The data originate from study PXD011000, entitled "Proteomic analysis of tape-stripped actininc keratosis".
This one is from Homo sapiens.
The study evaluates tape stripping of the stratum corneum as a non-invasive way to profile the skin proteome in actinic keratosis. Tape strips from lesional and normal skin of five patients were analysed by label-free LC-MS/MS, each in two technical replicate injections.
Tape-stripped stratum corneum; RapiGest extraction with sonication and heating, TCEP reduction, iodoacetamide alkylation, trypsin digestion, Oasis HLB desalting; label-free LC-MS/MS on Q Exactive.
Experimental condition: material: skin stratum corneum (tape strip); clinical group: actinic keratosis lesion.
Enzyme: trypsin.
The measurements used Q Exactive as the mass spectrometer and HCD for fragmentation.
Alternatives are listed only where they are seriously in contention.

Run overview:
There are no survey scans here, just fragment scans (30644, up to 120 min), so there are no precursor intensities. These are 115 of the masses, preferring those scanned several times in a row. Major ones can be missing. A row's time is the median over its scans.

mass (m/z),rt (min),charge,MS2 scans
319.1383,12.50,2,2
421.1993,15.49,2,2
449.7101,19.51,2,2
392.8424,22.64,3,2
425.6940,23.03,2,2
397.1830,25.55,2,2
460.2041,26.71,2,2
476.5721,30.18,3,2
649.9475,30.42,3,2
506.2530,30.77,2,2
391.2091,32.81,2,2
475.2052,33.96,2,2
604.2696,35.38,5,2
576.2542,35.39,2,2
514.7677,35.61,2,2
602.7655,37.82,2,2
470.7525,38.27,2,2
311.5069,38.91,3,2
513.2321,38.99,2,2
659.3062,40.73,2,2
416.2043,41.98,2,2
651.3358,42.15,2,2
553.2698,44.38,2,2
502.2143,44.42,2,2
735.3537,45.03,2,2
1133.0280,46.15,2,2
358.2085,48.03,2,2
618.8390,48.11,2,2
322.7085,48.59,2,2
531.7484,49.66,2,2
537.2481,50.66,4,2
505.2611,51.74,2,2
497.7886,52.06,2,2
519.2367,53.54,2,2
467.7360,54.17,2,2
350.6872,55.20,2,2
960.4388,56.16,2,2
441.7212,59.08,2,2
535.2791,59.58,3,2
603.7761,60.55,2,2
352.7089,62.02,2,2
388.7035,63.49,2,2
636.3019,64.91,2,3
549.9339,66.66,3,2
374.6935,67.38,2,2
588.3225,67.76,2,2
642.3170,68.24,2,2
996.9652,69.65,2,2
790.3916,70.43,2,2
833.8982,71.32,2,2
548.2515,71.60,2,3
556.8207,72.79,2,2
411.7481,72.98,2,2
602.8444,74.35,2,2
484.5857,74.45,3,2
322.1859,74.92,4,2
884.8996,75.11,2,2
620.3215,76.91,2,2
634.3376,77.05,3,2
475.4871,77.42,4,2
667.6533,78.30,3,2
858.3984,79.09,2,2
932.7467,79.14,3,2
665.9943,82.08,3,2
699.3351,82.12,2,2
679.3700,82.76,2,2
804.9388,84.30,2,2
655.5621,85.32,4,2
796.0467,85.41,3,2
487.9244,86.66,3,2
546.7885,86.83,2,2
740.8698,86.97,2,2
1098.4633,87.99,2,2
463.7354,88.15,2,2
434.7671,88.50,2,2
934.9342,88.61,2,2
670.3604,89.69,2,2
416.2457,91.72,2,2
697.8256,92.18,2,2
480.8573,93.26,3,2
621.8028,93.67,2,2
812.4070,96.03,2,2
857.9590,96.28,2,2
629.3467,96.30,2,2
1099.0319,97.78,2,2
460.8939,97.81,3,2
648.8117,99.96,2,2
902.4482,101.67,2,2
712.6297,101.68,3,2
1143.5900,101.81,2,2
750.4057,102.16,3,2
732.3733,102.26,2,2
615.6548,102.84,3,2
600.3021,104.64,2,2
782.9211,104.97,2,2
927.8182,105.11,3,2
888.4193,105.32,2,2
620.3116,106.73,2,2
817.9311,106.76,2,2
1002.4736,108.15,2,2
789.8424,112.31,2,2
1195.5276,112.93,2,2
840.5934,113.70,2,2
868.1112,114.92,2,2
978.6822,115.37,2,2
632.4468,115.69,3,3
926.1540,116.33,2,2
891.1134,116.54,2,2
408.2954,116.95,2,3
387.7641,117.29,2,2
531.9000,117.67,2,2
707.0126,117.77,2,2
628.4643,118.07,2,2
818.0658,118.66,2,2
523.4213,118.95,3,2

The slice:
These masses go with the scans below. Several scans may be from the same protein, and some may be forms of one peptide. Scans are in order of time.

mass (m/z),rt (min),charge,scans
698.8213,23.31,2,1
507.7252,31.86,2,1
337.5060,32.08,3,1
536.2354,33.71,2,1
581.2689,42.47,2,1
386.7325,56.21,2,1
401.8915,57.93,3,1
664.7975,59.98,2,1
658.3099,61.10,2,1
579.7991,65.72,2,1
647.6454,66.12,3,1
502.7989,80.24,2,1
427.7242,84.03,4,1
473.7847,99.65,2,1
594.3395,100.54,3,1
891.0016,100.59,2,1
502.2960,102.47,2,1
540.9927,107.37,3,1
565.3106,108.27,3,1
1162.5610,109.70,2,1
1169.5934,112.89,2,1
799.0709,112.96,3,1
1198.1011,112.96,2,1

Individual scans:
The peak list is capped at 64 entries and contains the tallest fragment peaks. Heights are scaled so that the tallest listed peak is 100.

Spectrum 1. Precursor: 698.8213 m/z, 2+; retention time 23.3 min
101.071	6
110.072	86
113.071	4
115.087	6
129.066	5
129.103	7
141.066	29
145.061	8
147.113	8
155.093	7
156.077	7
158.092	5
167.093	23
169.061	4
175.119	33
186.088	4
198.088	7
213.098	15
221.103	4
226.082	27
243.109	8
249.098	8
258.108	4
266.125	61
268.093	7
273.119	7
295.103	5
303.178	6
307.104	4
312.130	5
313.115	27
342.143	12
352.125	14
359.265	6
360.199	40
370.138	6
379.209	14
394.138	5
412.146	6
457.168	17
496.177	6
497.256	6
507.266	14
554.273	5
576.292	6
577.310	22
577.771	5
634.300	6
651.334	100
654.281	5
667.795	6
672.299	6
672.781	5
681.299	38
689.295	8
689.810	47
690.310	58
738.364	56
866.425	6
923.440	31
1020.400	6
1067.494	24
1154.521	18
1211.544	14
Ranking: no confident match

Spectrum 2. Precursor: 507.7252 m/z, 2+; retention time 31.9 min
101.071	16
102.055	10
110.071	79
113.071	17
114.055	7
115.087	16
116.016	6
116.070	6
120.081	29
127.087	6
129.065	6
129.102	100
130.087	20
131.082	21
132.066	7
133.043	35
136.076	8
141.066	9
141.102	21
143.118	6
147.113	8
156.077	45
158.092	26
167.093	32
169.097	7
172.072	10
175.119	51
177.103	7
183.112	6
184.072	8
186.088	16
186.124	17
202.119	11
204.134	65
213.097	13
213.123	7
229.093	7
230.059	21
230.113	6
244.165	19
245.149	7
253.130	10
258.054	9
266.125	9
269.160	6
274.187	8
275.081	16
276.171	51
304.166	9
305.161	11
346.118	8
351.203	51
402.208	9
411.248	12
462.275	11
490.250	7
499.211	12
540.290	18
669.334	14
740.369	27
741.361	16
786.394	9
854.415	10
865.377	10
Ranking:
- C[Carbamidomethyl]NAEEHVR (0.99)
From: Lysosome-associated membrane glycoprotein 1 (LAMP1, P11279)
Peaks accounted for: 102.055 immonium E, 110.071 immonium H, 133.043 a1, 158.092 y1-17, 175.119 y1, 258.054 b2-17, 274.187 y2, 275.081 b2, 346.118 b3, 411.248 y3, 499.211 parent-17^2, 540.290 y4, 669.334 y5, 740.369 y6, 854.415 y7

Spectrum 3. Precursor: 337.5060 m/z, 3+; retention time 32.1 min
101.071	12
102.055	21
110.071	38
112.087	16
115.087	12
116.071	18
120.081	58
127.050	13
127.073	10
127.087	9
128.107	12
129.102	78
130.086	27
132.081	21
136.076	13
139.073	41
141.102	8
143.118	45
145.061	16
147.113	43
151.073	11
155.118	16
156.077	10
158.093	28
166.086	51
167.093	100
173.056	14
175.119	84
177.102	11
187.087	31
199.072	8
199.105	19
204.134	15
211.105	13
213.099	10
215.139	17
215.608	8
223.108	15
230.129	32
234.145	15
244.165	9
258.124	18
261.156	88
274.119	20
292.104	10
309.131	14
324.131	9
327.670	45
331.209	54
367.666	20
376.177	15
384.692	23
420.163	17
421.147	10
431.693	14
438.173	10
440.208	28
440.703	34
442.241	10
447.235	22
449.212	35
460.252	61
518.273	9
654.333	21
Ranking:
- IENH[Carbamidomethyl]EGVR (0.75)
- something else (0.25)
From: Pyruvate kinase PKM (PKM, P14618), if the peptide is right
Peaks accounted for: 102.055 immonium E, 110.071 immonium H, 112.087 immonium R-17, 158.093 y1-17, 175.119 y1, 215.139 a2, 327.670 y5^2, 331.209 y3, 376.177 y6-17^2, 384.692 y6^2, 420.163 ENH[Carbamidomethyl]-18 internal, 438.173 ENH[Carbamidomethyl] internal, 440.208 y7-18^2, 440.703 y7-17^2, 442.241 y4-18, 449.212 y7^2, 460.252 y4, 654.333 y5

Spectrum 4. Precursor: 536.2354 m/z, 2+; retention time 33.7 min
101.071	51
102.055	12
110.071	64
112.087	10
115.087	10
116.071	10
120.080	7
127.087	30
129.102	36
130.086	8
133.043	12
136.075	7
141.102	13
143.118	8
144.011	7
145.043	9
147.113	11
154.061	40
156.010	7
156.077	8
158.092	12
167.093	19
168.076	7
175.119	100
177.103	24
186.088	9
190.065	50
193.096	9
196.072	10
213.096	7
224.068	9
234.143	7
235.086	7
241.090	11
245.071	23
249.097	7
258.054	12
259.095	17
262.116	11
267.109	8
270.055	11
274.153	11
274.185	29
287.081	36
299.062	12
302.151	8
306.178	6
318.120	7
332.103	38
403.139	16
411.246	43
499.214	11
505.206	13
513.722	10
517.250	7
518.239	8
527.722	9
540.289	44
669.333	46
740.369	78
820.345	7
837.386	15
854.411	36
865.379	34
Compared with scan 2, this peptide measures about 57.02 Da heavier. The peaks in common include scan 2's y1, y2, y3, y4, y5, y6 and y7. Shifted by that mass: scan 2's b2 to 332.103, b3 to 403.139.
Ranking:
- [Carbamidomethyl]-C[Carbamidomethyl]NAEEHVR (0.90)
From: Lysosome-associated membrane glycoprotein 1 (LAMP1, P11279)
Peaks accounted for: 102.055 immonium E, 110.071 immonium H, 112.087 immonium R-17, 133.043 immonium C(cam), 158.092 y1-17, 175.119 y1, 186.088 NA internal, 190.065 a1, 249.097 EH-18 internal, 259.095 EE internal, 267.109 EH internal, 274.185 y2, 332.103 b2, 403.139 b3, 411.246 y3, 527.722 parent-17^2, 540.289 y4, 669.333 y5, 740.369 y6, 837.386 y7-17, 854.411 y7

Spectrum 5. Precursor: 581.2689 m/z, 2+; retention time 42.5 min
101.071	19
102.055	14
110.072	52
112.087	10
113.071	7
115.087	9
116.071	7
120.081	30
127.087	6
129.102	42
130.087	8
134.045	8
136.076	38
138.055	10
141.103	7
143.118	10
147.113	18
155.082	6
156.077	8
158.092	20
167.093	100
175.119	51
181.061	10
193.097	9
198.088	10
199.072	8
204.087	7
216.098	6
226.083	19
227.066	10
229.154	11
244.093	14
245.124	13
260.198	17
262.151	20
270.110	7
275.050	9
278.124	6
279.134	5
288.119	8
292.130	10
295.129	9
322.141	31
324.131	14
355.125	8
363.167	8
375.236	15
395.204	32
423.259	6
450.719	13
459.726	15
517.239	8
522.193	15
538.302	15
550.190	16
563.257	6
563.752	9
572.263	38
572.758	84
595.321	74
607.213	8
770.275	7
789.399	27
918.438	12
Ranking:
- QDEH[Carbamidomethyl]GYISR (0.90)
From: Heat shock protein beta-1 (HSPB1, P04792)
Peaks accounted for: 101.071 a1, 102.055 immonium E, 110.072 immonium H, 112.087 immonium R-17, 136.076 immonium Y, 158.092 y1-17, 175.119 y1, 216.098 a2, 226.083 b2-18, 227.066 b2-17, 244.093 b2, 245.124 y2-17, 262.151 y2, 324.131 EH[Carbamidomethyl] internal, 355.125 b3-18, 375.236 y3, 395.204 y6^2, 450.719 y7-18^2, 459.726 y7^2, 517.239 y8^2, 538.302 y4, 550.190 b4-17, 572.263 parent-18^2, 572.758 parent-17^2, 595.321 y5, 607.213 b5-17, 770.275 b6-17, 789.399 y6, 918.438 y7

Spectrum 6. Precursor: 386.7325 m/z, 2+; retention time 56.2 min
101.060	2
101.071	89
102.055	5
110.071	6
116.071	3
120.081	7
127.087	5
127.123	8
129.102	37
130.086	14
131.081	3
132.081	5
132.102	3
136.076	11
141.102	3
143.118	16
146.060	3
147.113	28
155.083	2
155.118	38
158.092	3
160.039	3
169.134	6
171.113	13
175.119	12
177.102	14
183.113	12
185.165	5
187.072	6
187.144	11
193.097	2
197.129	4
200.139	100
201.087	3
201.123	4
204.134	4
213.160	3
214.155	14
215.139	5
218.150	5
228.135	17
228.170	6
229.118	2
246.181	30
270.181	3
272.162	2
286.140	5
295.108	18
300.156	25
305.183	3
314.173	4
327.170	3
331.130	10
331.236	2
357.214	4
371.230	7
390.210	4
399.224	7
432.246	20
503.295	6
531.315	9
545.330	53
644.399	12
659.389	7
Ranking:
- [Carbamidomethyl]-AVLGEVK (0.85)
- something else (0.15)
From: Elongation factor 1-gamma (EEF1G, P26641)
Peaks accounted for: 101.071 a1, 102.055 immonium E, 129.102 y1-18, 130.086 y1-17, 143.118 LG-28 internal, 147.113 y1, 171.113 LG internal, 185.165 VL-28 internal, 187.072 GE internal, 200.139 a2, 201.123 EV-28 internal, 213.160 VL internal, 228.135 b2, 228.170 y2-18, 229.118 EV internal, 246.181 y2, 270.181 VLG internal, 286.140 GEV internal, 300.156 LGE internal, 357.214 y3-18, 399.224 VLGE internal, 432.246 y4, 545.330 y5, 644.399 y6

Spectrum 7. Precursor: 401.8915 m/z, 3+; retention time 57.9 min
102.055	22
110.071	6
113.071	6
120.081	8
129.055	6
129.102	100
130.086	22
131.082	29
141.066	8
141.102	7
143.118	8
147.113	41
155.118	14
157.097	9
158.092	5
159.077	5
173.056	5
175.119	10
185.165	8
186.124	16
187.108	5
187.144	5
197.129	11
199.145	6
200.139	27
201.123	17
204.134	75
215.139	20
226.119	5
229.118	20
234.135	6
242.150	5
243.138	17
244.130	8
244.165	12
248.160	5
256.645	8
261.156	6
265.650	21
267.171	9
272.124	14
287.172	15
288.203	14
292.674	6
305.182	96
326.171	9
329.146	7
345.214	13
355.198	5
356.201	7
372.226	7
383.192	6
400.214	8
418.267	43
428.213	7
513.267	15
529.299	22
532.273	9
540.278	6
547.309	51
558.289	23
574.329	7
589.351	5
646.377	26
Ranking:
- [Carbamidomethyl]-TKDGVVEITGK (0.85)
- something else (0.15)
From: Heat shock protein beta-1 (HSPB1, P04792)
Peaks accounted for: 102.055 immonium E, 129.102 y1-18, 130.086 y1-17, 131.082 a1, 147.113 y1, 157.097 GV internal, 159.077 b1, 173.056 DG internal, 186.124 y2-18, 187.108 y2-17, 187.144 IT-28 internal, 197.129 IT-18 internal, 199.145 VV internal, 201.123 y4-17^2, 204.134 y2, 215.139 IT internal, 229.118 VE internal, 244.130 KD internal, 272.124 DGV internal, 287.172 b2, 305.182 y3, 418.267 y4, 529.299 y5-18, 540.278 b5-18, 547.309 y5, 558.289 b5, 646.377 y6

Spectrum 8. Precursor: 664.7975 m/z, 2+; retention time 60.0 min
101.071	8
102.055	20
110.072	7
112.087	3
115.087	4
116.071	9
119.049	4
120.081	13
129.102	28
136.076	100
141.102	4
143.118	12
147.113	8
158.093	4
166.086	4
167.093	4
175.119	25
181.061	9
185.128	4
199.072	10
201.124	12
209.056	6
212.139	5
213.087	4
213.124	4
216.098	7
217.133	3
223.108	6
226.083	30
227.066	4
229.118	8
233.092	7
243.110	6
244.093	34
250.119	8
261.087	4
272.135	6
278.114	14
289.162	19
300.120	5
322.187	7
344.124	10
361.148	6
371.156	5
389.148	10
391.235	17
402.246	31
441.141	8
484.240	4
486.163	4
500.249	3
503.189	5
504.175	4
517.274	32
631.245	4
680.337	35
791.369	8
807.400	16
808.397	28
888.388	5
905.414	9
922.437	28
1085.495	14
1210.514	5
Ranking:
- ENYNQYDLNR (0.99)
From: Carboxypeptidase M (CPM, P14384)
Peaks accounted for: 101.071 immonium Q, 102.055 a1, 112.087 immonium R-17, 136.076 immonium Y, 158.093 y1-17, 175.119 y1, 201.124 DL-28 internal, 216.098 a2, 226.083 b2-18, 227.066 b2-17, 229.118 DL internal, 243.110 NQ internal, 244.093 b2, 250.119 NY-28 internal, 272.135 y2-17, 278.114 NY internal, 289.162 y2, 389.148 b3-18, 402.246 y3, 500.249 y4-17, 503.189 b4-18, 504.175 b4-17, 517.274 y4, 631.245 b5-18, 680.337 y5, 791.369 y6-17, 808.397 y6, 905.414 y7-17, 922.437 y7, 1085.495 y8

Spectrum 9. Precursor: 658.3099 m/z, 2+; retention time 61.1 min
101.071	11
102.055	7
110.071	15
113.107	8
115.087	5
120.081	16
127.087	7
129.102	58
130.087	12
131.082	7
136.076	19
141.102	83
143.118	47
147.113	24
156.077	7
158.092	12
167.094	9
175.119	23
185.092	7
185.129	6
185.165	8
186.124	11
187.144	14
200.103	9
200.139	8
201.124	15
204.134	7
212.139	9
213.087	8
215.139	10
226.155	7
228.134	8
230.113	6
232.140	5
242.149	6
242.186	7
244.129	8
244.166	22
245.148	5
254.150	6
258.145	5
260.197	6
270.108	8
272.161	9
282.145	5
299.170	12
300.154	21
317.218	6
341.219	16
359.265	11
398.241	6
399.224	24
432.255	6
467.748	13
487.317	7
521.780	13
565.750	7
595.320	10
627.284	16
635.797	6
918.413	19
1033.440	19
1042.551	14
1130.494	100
Ranking:
- [Carbamidomethyl]-KPDC[Carbamidomethyl]YYSIGR (0.85)
- K[Carbamidomethyl]PDC[Carbamidomethyl]YYSIGR (0.05)
Positional isomers that this scan does not fully resolve.
From: Carboxypeptidase M (CPM, P14384)
Peaks accounted for (top candidate): 136.076 immonium Y, 158.092 y1-17, 175.119 y1, 186.124 b1, 232.140 y2, 258.145 SIG internal, 432.255 y4, 565.750 y9^2, 595.320 y5, 918.413 y7, 1033.440 y8, 1130.494 y9

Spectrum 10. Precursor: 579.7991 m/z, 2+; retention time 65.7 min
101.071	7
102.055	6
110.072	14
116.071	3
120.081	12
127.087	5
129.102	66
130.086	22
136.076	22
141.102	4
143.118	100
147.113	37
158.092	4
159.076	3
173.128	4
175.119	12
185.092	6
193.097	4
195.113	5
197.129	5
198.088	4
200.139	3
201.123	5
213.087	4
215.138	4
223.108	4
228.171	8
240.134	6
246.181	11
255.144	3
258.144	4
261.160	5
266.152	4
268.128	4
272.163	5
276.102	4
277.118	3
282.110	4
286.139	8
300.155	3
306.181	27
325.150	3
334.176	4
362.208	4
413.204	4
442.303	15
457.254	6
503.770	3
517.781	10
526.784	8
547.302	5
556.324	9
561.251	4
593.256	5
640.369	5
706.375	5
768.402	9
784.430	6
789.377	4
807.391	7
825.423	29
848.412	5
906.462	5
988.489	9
Ranking:
- [Carbamidomethyl]-LYGPDVGQPR (0.90)
From: Heparanase (HPSE, Q9Y251)
Peaks accounted for: 101.071 immonium Q, 136.076 immonium Y, 143.118 a1, 158.092 y1-17, 175.119 y1, 255.144 y2-17, 306.181 a2, 334.176 b2, 457.254 y4, 556.324 y5, 768.402 y7, 825.423 y8, 988.489 y9

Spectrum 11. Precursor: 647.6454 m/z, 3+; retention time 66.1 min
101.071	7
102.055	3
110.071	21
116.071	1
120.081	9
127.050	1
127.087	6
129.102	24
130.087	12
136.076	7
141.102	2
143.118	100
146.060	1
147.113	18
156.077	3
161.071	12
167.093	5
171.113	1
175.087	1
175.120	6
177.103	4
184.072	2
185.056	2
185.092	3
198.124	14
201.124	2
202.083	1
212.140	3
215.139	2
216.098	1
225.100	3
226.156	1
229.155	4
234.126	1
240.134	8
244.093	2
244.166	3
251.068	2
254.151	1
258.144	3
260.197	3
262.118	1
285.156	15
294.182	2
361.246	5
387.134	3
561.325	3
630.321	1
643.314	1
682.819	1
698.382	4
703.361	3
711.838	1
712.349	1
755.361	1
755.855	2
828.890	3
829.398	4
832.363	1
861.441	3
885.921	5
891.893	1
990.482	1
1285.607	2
Ranking:
- [Carbamidomethyl]-LNFSHGTHEYHAETIK (0.85)
- something else (0.15)
From: Pyruvate kinase PKM (PKM, P14618)
Peaks accounted for: 102.055 immonium E, 110.071 immonium H, 120.081 immonium F, 129.102 y1-18, 130.087 y1-17, 136.076 immonium Y, 143.118 a1, 147.113 y1, 171.113 b1, 215.139 TI internal, 225.100 SH internal, 234.126 NF-28 internal, 260.197 y2, 262.118 NF internal, 285.156 b2, 361.246 y3, 561.325 y5, 643.314 y11^2, 698.382 y6, 711.838 y12^2, 755.361 y13^2, 828.890 y14^2, 829.398 y14^2 13C, 832.363 b14-18^2, 861.441 y7, 885.921 y15^2, 990.482 y8, 1285.607 y11

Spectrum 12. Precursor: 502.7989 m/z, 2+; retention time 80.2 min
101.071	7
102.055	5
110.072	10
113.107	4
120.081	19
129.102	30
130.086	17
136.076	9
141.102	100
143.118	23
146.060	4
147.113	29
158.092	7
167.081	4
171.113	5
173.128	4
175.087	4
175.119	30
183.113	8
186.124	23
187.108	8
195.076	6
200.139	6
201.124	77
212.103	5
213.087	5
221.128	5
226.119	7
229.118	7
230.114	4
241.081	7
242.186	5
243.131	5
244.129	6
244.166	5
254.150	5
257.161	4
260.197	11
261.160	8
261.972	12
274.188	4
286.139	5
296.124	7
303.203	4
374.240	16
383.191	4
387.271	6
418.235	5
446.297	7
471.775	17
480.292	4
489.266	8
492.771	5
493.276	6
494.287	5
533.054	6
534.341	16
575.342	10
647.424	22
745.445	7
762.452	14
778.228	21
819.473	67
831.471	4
Ranking:
- [Carbamidomethyl]-KGDIFLVR (0.90)
From: Transitional endoplasmic reticulum ATPase (VCP, P55072)
Peaks accounted for: 120.081 immonium F, 158.092 y1-17, 175.119 y1, 186.124 b1, 226.119 b2-17, 257.161 y2-17, 274.188 y2, 286.139 GDI internal, 387.271 y3, 494.287 parent-17^2, 534.341 y4, 647.424 y5, 762.452 y6, 819.473 y7

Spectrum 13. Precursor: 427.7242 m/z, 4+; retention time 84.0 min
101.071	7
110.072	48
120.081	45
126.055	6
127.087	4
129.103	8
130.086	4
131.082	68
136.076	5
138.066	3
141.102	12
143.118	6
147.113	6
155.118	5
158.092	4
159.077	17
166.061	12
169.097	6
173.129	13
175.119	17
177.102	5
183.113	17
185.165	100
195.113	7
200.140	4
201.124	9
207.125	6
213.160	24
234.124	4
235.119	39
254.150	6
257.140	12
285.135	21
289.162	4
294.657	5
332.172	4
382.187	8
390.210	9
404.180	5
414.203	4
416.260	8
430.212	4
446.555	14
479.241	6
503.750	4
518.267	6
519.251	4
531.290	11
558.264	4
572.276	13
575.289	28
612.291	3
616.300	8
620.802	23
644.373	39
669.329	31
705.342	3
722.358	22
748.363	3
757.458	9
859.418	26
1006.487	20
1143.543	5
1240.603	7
Ranking:
- VLSAPPHFHFGQTNR (0.99)
From: Elongation factor 1-gamma (EEF1G, P26641)
Peaks accounted for: 101.071 immonium Q, 110.072 immonium H, 120.081 immonium F, 131.082 SA-28 internal, 141.102 AP-28 internal, 158.092 y1-17, 159.077 SA internal, 169.097 AP internal, 173.129 LS-28 internal, 175.119 y1, 183.113 LS-18 internal, 185.165 a2, 195.113 PP internal, 201.124 LS internal, 207.125 PH-28 internal, 213.160 b2, 235.119 PH internal, 257.140 HF-28 internal, 285.135 HF internal, 289.162 y2, 332.172 PPH internal, 382.187 PHF internal, 390.210 y3, 414.203 y10^3, 430.212 y7^2, 446.555 y11^3, 479.241 PPHF internal, 503.750 y8^2, 518.267 y4, 558.264 y5-17, 572.276 y9^2, 575.289 y5, 612.291 y10-17^2, 616.300 PPHFH internal, 620.802 y10^2, 669.329 y11^2, 722.358 y6, 748.363 y13^2, 859.418 y7, 1006.487 y8, 1143.543 y9, 1240.603 y10

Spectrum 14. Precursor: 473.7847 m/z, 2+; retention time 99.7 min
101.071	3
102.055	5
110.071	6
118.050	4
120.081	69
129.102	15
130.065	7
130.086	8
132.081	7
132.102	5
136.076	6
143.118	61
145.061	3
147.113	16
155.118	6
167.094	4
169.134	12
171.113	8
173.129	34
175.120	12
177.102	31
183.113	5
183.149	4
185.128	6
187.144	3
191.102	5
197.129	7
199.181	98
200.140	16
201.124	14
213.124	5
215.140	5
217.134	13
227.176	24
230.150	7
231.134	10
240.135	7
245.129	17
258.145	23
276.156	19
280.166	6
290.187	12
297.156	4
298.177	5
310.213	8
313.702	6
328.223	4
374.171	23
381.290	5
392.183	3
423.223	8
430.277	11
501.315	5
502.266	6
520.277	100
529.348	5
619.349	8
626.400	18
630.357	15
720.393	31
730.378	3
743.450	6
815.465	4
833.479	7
Ranking:
- LLTVPFEK (0.99)
From: 6-phosphogluconolactonase (PGLS, O95336)
Peaks accounted for: 102.055 immonium E, 120.081 immonium F, 129.102 y1-18, 130.086 y1-17, 147.113 y1, 169.134 VP-28 internal, 173.129 TV-28 internal, 183.113 TV-18 internal, 187.144 LT-28 internal, 197.129 VP internal, 199.181 a2, 201.124 TV internal, 215.140 LT internal, 217.134 PF-28 internal, 227.176 b2, 245.129 PF internal, 258.145 y2-18, 276.156 y2, 280.166 TVP-18 internal, 298.177 TVP internal, 310.213 b3-18, 328.223 b3, 374.171 PFE internal, 423.223 y3, 502.266 y4-18, 520.277 y4, 619.349 y5, 720.393 y6, 815.465 y7-18, 833.479 y7

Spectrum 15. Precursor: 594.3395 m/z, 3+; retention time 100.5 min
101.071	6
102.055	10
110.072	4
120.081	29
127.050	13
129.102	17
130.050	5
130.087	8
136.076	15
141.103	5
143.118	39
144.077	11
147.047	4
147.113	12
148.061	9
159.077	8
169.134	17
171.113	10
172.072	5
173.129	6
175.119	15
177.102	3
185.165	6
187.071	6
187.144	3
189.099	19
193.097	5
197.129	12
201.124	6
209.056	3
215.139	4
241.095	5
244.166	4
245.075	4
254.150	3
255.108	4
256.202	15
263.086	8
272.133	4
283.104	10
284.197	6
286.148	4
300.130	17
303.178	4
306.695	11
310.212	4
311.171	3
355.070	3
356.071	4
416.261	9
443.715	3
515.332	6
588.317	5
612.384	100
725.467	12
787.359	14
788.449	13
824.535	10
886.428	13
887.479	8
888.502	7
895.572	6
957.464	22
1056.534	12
Ranking: no reliable match

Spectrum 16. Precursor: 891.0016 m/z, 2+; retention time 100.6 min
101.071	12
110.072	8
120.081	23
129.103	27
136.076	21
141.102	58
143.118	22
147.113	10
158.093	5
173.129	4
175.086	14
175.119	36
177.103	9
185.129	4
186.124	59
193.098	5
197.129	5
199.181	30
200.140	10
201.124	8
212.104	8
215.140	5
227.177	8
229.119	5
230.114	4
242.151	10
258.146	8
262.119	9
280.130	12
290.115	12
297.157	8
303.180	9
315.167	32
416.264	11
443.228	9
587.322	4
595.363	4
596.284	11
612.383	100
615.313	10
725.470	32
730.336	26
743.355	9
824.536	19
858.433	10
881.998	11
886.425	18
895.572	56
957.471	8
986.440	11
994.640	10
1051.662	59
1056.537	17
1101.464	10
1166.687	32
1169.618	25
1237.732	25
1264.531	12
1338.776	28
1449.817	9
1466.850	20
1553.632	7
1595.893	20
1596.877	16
Ranking:
- [Carbamidomethyl]-KEQTADGVAVIPVLQR (0.85)
- something else (0.15)
From: ADP-sugar pyrophosphatase (NUDT5, Q9UKK9)
Peaks accounted for: 101.071 immonium Q, 158.093 y1-17, 175.119 y1, 186.124 b1, 197.129 PV internal, 212.104 QT-18 internal, 230.114 QT internal, 242.151 LQ internal, 297.157 b2-18, 303.180 y2, 315.167 b2, 416.264 y3, 443.228 b3, 595.363 y5-17, 612.383 y5, 615.313 b5, 725.470 y6, 730.336 b6, 824.536 y7, 858.433 a8, 881.998 parent-18^2, 886.425 b8, 895.572 y8, 957.471 b9, 994.640 y9, 1051.662 y10, 1056.537 b10, 1166.687 y11, 1169.618 b11, 1237.732 y12, 1338.776 y13, 1449.817 y14-17, 1466.850 y14, 1595.893 y15

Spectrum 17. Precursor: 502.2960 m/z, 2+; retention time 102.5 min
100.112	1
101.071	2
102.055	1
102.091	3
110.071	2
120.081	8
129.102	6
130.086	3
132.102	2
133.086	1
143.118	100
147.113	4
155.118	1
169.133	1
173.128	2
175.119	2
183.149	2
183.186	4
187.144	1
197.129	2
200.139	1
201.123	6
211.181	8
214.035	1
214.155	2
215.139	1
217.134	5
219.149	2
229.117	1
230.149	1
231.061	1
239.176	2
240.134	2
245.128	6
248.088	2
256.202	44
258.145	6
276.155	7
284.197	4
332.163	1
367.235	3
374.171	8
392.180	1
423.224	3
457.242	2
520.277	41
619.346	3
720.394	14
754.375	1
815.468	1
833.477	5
Compared with scan 14, the neutral mass is about 57.02 Da heavier. The peaks in common include scan 14's y1, y2, y3, y4, y5, y6 and y7. Shifted by that mass: scan 14's b2 to 284.197.
Ranking:
- [Carbamidomethyl]-LLTVPFEK (0.90)
From: 6-phosphogluconolactonase (PGLS, O95336)
Peaks accounted for: 102.055 immonium E, 120.081 immonium F, 129.102 y1-18, 130.086 y1-17, 143.118 a1, 147.113 y1, 169.133 VP-28 internal, 173.128 TV-28 internal, 187.144 LT-28 internal, 197.129 VP internal, 201.123 TV internal, 215.139 LT internal, 217.134 PF-28 internal, 245.128 PF internal, 256.202 a2, 258.145 y2-18, 276.155 y2, 284.197 b2, 367.235 b3-18, 374.171 PFE internal, 423.224 y3, 520.277 y4, 619.346 y5, 720.394 y6, 815.468 y7-18, 833.477 y7

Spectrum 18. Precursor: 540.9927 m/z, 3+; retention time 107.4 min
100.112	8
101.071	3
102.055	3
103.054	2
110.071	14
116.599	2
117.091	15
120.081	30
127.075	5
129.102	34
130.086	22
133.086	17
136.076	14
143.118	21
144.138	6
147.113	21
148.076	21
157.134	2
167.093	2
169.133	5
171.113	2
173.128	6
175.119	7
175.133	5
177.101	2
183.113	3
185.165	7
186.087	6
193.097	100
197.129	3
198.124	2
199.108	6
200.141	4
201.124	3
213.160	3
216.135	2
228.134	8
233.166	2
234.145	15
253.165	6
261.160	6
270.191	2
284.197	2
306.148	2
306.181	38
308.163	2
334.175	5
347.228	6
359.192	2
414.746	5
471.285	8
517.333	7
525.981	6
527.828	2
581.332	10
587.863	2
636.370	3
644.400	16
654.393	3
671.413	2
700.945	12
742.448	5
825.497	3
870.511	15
Ranking:
- [Carbamidomethyl]-YLLRPLGPHGLLSK (0.85)
- something else (0.15)
From: Heparanase (HPSE, Q9Y251)
Peaks accounted for: 110.071 immonium H, 129.102 y1-18, 130.086 y1-17, 136.076 immonium Y, 143.118 LG-28 internal, 147.113 y1, 171.113 LG internal, 173.128 LS-28 internal, 183.113 LS-18 internal, 193.097 a1, 201.124 LS internal, 216.135 y2-18, 234.145 y2, 270.191 LR internal, 284.197 GLL internal, 306.181 a2, 334.175 b2, 347.228 y3, 517.333 y5, 581.332 b10^2, 587.863 y11^2, 644.400 y12^2, 654.393 y6, 700.945 y13^2, 870.511 b7

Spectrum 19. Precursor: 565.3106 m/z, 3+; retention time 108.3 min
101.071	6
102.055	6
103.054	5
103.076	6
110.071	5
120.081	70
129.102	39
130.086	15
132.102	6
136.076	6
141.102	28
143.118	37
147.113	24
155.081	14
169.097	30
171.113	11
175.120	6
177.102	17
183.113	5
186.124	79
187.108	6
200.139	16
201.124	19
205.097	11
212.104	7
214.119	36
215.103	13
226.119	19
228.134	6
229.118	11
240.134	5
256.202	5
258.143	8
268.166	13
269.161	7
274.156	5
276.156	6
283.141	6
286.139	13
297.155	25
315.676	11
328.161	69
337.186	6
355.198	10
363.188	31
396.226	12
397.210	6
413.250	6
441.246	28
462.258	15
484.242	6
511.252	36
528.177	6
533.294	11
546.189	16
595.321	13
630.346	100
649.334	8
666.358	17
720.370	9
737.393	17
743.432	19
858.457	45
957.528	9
Ranking:
- [Carbamidomethyl]-GVNLPGAAVDLPAVSEK (0.75)
- something else (0.25)
From: Pyruvate kinase PKM (PKM, P14618), if the peptide is right
Peaks accounted for: 102.055 immonium E, 129.102 y1-18, 130.086 y1-17, 141.102 PA-28 internal, 143.118 AV-28 internal, 147.113 y1, 155.081 PG internal, 169.097 PA internal, 171.113 AV internal, 186.124 a2, 187.108 VS internal, 200.139 NL-28 internal, 201.124 DL-28 internal, 214.119 b2, 215.103 VD internal, 226.119 PGA internal, 228.134 NL internal, 229.118 DL internal, 258.143 y2-18, 268.166 LPG internal, 276.156 y2, 286.139 AVD internal, 297.155 PGAA internal, 315.676 y6^2, 328.161 b3, 355.198 PAVS internal, 363.188 y3, 396.226 PGAAV internal, 397.210 DLPA internal, 413.250 a4, 441.246 b4, 462.258 y4, 484.242 PAVSE internal, 511.252 PGAAVD internal, 533.294 y5, 595.321 b6, 630.346 y6, 649.334 b7-17, 666.358 b7, 720.370 b8-17, 737.393 b8, 743.432 y7, 858.457 y8, 957.528 y9

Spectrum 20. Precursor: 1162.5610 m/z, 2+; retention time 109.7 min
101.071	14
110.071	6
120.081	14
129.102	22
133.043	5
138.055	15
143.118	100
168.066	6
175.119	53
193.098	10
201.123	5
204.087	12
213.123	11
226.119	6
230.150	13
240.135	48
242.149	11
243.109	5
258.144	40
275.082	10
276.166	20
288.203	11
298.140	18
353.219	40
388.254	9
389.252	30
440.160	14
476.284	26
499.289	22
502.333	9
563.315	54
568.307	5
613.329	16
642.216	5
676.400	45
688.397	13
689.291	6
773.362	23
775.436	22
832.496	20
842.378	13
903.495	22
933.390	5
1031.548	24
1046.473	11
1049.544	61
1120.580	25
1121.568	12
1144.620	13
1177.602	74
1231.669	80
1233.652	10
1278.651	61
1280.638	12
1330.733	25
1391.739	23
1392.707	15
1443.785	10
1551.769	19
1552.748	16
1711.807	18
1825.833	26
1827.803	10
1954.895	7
Ranking:
- [Carbamidomethyl]-LSLQNC[Carbamidomethyl]C[Carbamidomethyl]LTGAGC[Carbamidomethyl]GVLSSTLR (0.70)
- something else (0.30)
From: Ribonuclease inhibitor (RNH1, P13489), if the peptide is right
Peaks accounted for: 101.071 immonium Q, 133.043 immonium C(cam), 143.118 a1, 175.119 y1, 201.123 SL internal, 230.150 a2, 240.135 b2-18, 242.149 LQ internal, 243.109 QN internal, 258.144 b2, 275.082 NC[Carbamidomethyl] internal, 288.203 y2, 353.219 b3-18, 389.252 y3, 476.284 y4, 499.289 b4, 563.315 y5, 613.329 b5, 676.400 y6, 773.362 b6, 832.496 y8, 933.390 b7, 1046.473 b8, 1049.544 y10, 1120.580 y11, 1177.602 y12, 1278.651 y13, 1391.739 y14, 1551.769 y15, 1711.807 y16, 1825.833 y17

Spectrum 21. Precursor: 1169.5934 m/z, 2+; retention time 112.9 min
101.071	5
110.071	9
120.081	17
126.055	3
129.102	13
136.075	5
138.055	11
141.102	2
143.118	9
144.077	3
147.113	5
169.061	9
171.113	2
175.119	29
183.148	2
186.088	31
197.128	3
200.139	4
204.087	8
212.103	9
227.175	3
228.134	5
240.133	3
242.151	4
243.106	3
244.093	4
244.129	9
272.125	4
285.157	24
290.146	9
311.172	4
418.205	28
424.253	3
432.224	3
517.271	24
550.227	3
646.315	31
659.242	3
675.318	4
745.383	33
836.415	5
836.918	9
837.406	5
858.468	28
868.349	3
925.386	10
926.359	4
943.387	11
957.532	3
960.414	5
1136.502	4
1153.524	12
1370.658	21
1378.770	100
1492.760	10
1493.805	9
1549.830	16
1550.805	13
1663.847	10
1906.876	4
Ranking:
- GQVFDQNGNPLPNVIVEVQDR (0.99)
From: Carboxypeptidase M (CPM, P14384)
Peaks accounted for: 101.071 immonium Q, 120.081 immonium F, 169.061 b2-17, 175.119 y1, 186.088 b2, 200.139 QV-28 internal, 212.103 NP internal, 228.134 QV internal, 244.093 DQ internal, 285.157 b3, 290.146 y2, 311.172 PNV internal, 418.205 y3, 424.253 LPNV internal, 432.224 b4, 517.271 y4, 646.315 y5, 675.318 b6, 745.383 y6, 858.468 y7, 943.387 b9-17, 957.532 y8, 960.414 b9, 1153.524 b11-17, 1378.770 y12, 1549.830 y14

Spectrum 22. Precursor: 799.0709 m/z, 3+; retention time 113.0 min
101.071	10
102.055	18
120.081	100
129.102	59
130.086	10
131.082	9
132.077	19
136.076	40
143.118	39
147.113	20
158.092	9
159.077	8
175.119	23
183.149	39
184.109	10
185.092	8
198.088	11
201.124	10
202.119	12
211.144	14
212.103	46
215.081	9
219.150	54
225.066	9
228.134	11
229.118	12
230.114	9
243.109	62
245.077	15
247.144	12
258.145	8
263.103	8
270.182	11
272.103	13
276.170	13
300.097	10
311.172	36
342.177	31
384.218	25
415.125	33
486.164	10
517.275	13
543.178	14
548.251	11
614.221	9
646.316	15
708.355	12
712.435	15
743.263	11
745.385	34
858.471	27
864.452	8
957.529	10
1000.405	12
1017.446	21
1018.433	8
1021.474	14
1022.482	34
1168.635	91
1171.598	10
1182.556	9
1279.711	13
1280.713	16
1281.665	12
Against scan 21, the neutral mass is about 57.02 Da heavier. Recurring here: that scan's y1, y4, y5, y6, y7 and y8. Moved by the same mass: scan 21's b2 to 243.109, b3 to 342.177, b9 to 1017.446.
Ranking:
- [Carbamidomethyl]-GQVFDQNGNPLPNVIVEVQDR (0.70)
- something else (0.30)
From: Carboxypeptidase M (CPM, P14384), if the peptide is right
Peaks accounted for: 101.071 immonium Q, 102.055 immonium E, 120.081 immonium F, 158.092 y1-17, 175.119 y1, 243.109 b2, 311.172 PNV internal, 342.177 b3, 517.275 y4, 646.316 y5, 745.385 y6, 858.471 y7, 957.529 y8, 1000.405 b9-17, 1017.446 b9, 1168.635 y10

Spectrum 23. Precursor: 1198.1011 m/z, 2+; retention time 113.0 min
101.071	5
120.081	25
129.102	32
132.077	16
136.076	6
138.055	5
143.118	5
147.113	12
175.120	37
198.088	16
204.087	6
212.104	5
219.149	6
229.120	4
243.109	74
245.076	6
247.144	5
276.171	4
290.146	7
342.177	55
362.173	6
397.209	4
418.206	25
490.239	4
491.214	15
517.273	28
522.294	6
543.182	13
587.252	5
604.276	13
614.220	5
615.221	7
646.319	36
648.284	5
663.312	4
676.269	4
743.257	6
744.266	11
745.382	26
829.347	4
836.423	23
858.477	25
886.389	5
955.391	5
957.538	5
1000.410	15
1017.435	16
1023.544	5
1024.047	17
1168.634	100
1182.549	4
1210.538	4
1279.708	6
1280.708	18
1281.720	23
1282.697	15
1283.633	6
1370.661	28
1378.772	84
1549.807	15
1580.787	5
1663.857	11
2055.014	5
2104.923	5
Compared with scan 21, this peptide measures about 57.02 Da heavier. Shared peaks include that scan's y2, y3, y4, y5, y6, y7, y8 and y12. Moved by the same mass: scan 21's b2 to 243.109, b3 to 342.177, b9 to 1017.435.
Ranking:
- [Carbamidomethyl]-GQVFDQNGNPLPNVIVEVQDR (0.70)
- something else (0.30)
From: Carboxypeptidase M (CPM, P14384), if the peptide is right
Peaks accounted for: 101.071 immonium Q, 120.081 immonium F, 175.120 y1, 212.104 NP internal, 219.149 VF-28 internal, 229.120 VE internal, 243.109 b2, 247.144 VF internal, 290.146 y2, 342.177 b3, 362.173 VFD internal, 418.206 y3, 517.273 y4, 587.252 b5-17, 604.276 b5, 646.319 y5, 745.382 y6, 829.347 b7-17, 858.477 y7, 957.538 y8, 1000.410 b9-17, 1017.435 b9, 1168.634 y10, 1210.538 b11-17, 1281.720 y11, 1378.772 y12

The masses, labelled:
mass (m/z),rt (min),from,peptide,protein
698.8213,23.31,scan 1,unassigned,-
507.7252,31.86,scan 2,C[Carbamidomethyl]NAEEHVR,LAMP1
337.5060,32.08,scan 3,IENH[Carbamidomethyl]EGVR (uncertain),"PKM, if the peptide is right"
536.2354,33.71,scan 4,[Carbamidomethyl]-C[Carbamidomethyl]NAEEHVR,LAMP1
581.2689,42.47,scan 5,QDEH[Carbamidomethyl]GYISR,HSPB1
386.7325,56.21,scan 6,[Carbamidomethyl]-AVLGEVK,EEF1G
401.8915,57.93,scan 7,[Carbamidomethyl]-TKDGVVEITGK,HSPB1
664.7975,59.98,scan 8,ENYNQYDLNR,CPM
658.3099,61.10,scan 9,[Carbamidomethyl]-KPDC[Carbamidomethyl]YYSIGR (site uncertain),CPM
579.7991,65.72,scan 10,[Carbamidomethyl]-LYGPDVGQPR,HPSE
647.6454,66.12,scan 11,[Carbamidomethyl]-LNFSHGTHEYHAETIK,PKM
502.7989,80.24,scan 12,[Carbamidomethyl]-KGDIFLVR,VCP
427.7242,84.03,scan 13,VLSAPPHFHFGQTNR,EEF1G
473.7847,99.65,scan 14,LLTVPFEK,PGLS
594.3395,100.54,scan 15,unassigned,-
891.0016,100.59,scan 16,[Carbamidomethyl]-KEQTADGVAVIPVLQR,NUDT5
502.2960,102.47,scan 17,[Carbamidomethyl]-LLTVPFEK,PGLS
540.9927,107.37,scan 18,[Carbamidomethyl]-YLLRPLGPHGLLSK,HPSE
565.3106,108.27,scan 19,[Carbamidomethyl]-GVNLPGAAVDLPAVSEK (uncertain),"PKM, if the peptide is right"
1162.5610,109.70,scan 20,[Carbamidomethyl]-LSLQNC[Carbamidomethyl]C[Carbamidomethyl]LTGAGC[Carbamidomethyl]GVLSSTLR (uncertain),"RNH1, if the peptide is right"
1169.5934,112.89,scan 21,GQVFDQNGNPLPNVIVEVQDR,CPM
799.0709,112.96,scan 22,[Carbamidomethyl]-GQVFDQNGNPLPNVIVEVQDR (uncertain),"CPM, if the peptide is right"
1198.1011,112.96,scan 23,[Carbamidomethyl]-GQVFDQNGNPLPNVIVEVQDR (uncertain),"CPM, if the peptide is right"

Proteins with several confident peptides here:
- Scans 5 and 7: 2 peptides of Heat shock protein beta-1 (HSPB1, P04792). These scans cover residues 113-123 and 128-136 of its 205 residues.
- Scans 6 and 13: 2 peptides of Elongation factor 1-gamma (EEF1G, P26641). These scans cover residues 31-45 and 202-208 of its 437 residues.
- Scans 8, 9 and 21: 3 peptides of Carboxypeptidase M (CPM, P14384). These scans cover residues 135-154 and 317-337 of its 443 residues. Scans 22 and 23 may belong here too.
- Scans 10 and 18: 2 peptides of Heparanase (HPSE, Q9Y251). These scans cover residues 263-272 and 478-491 of its 543 residues.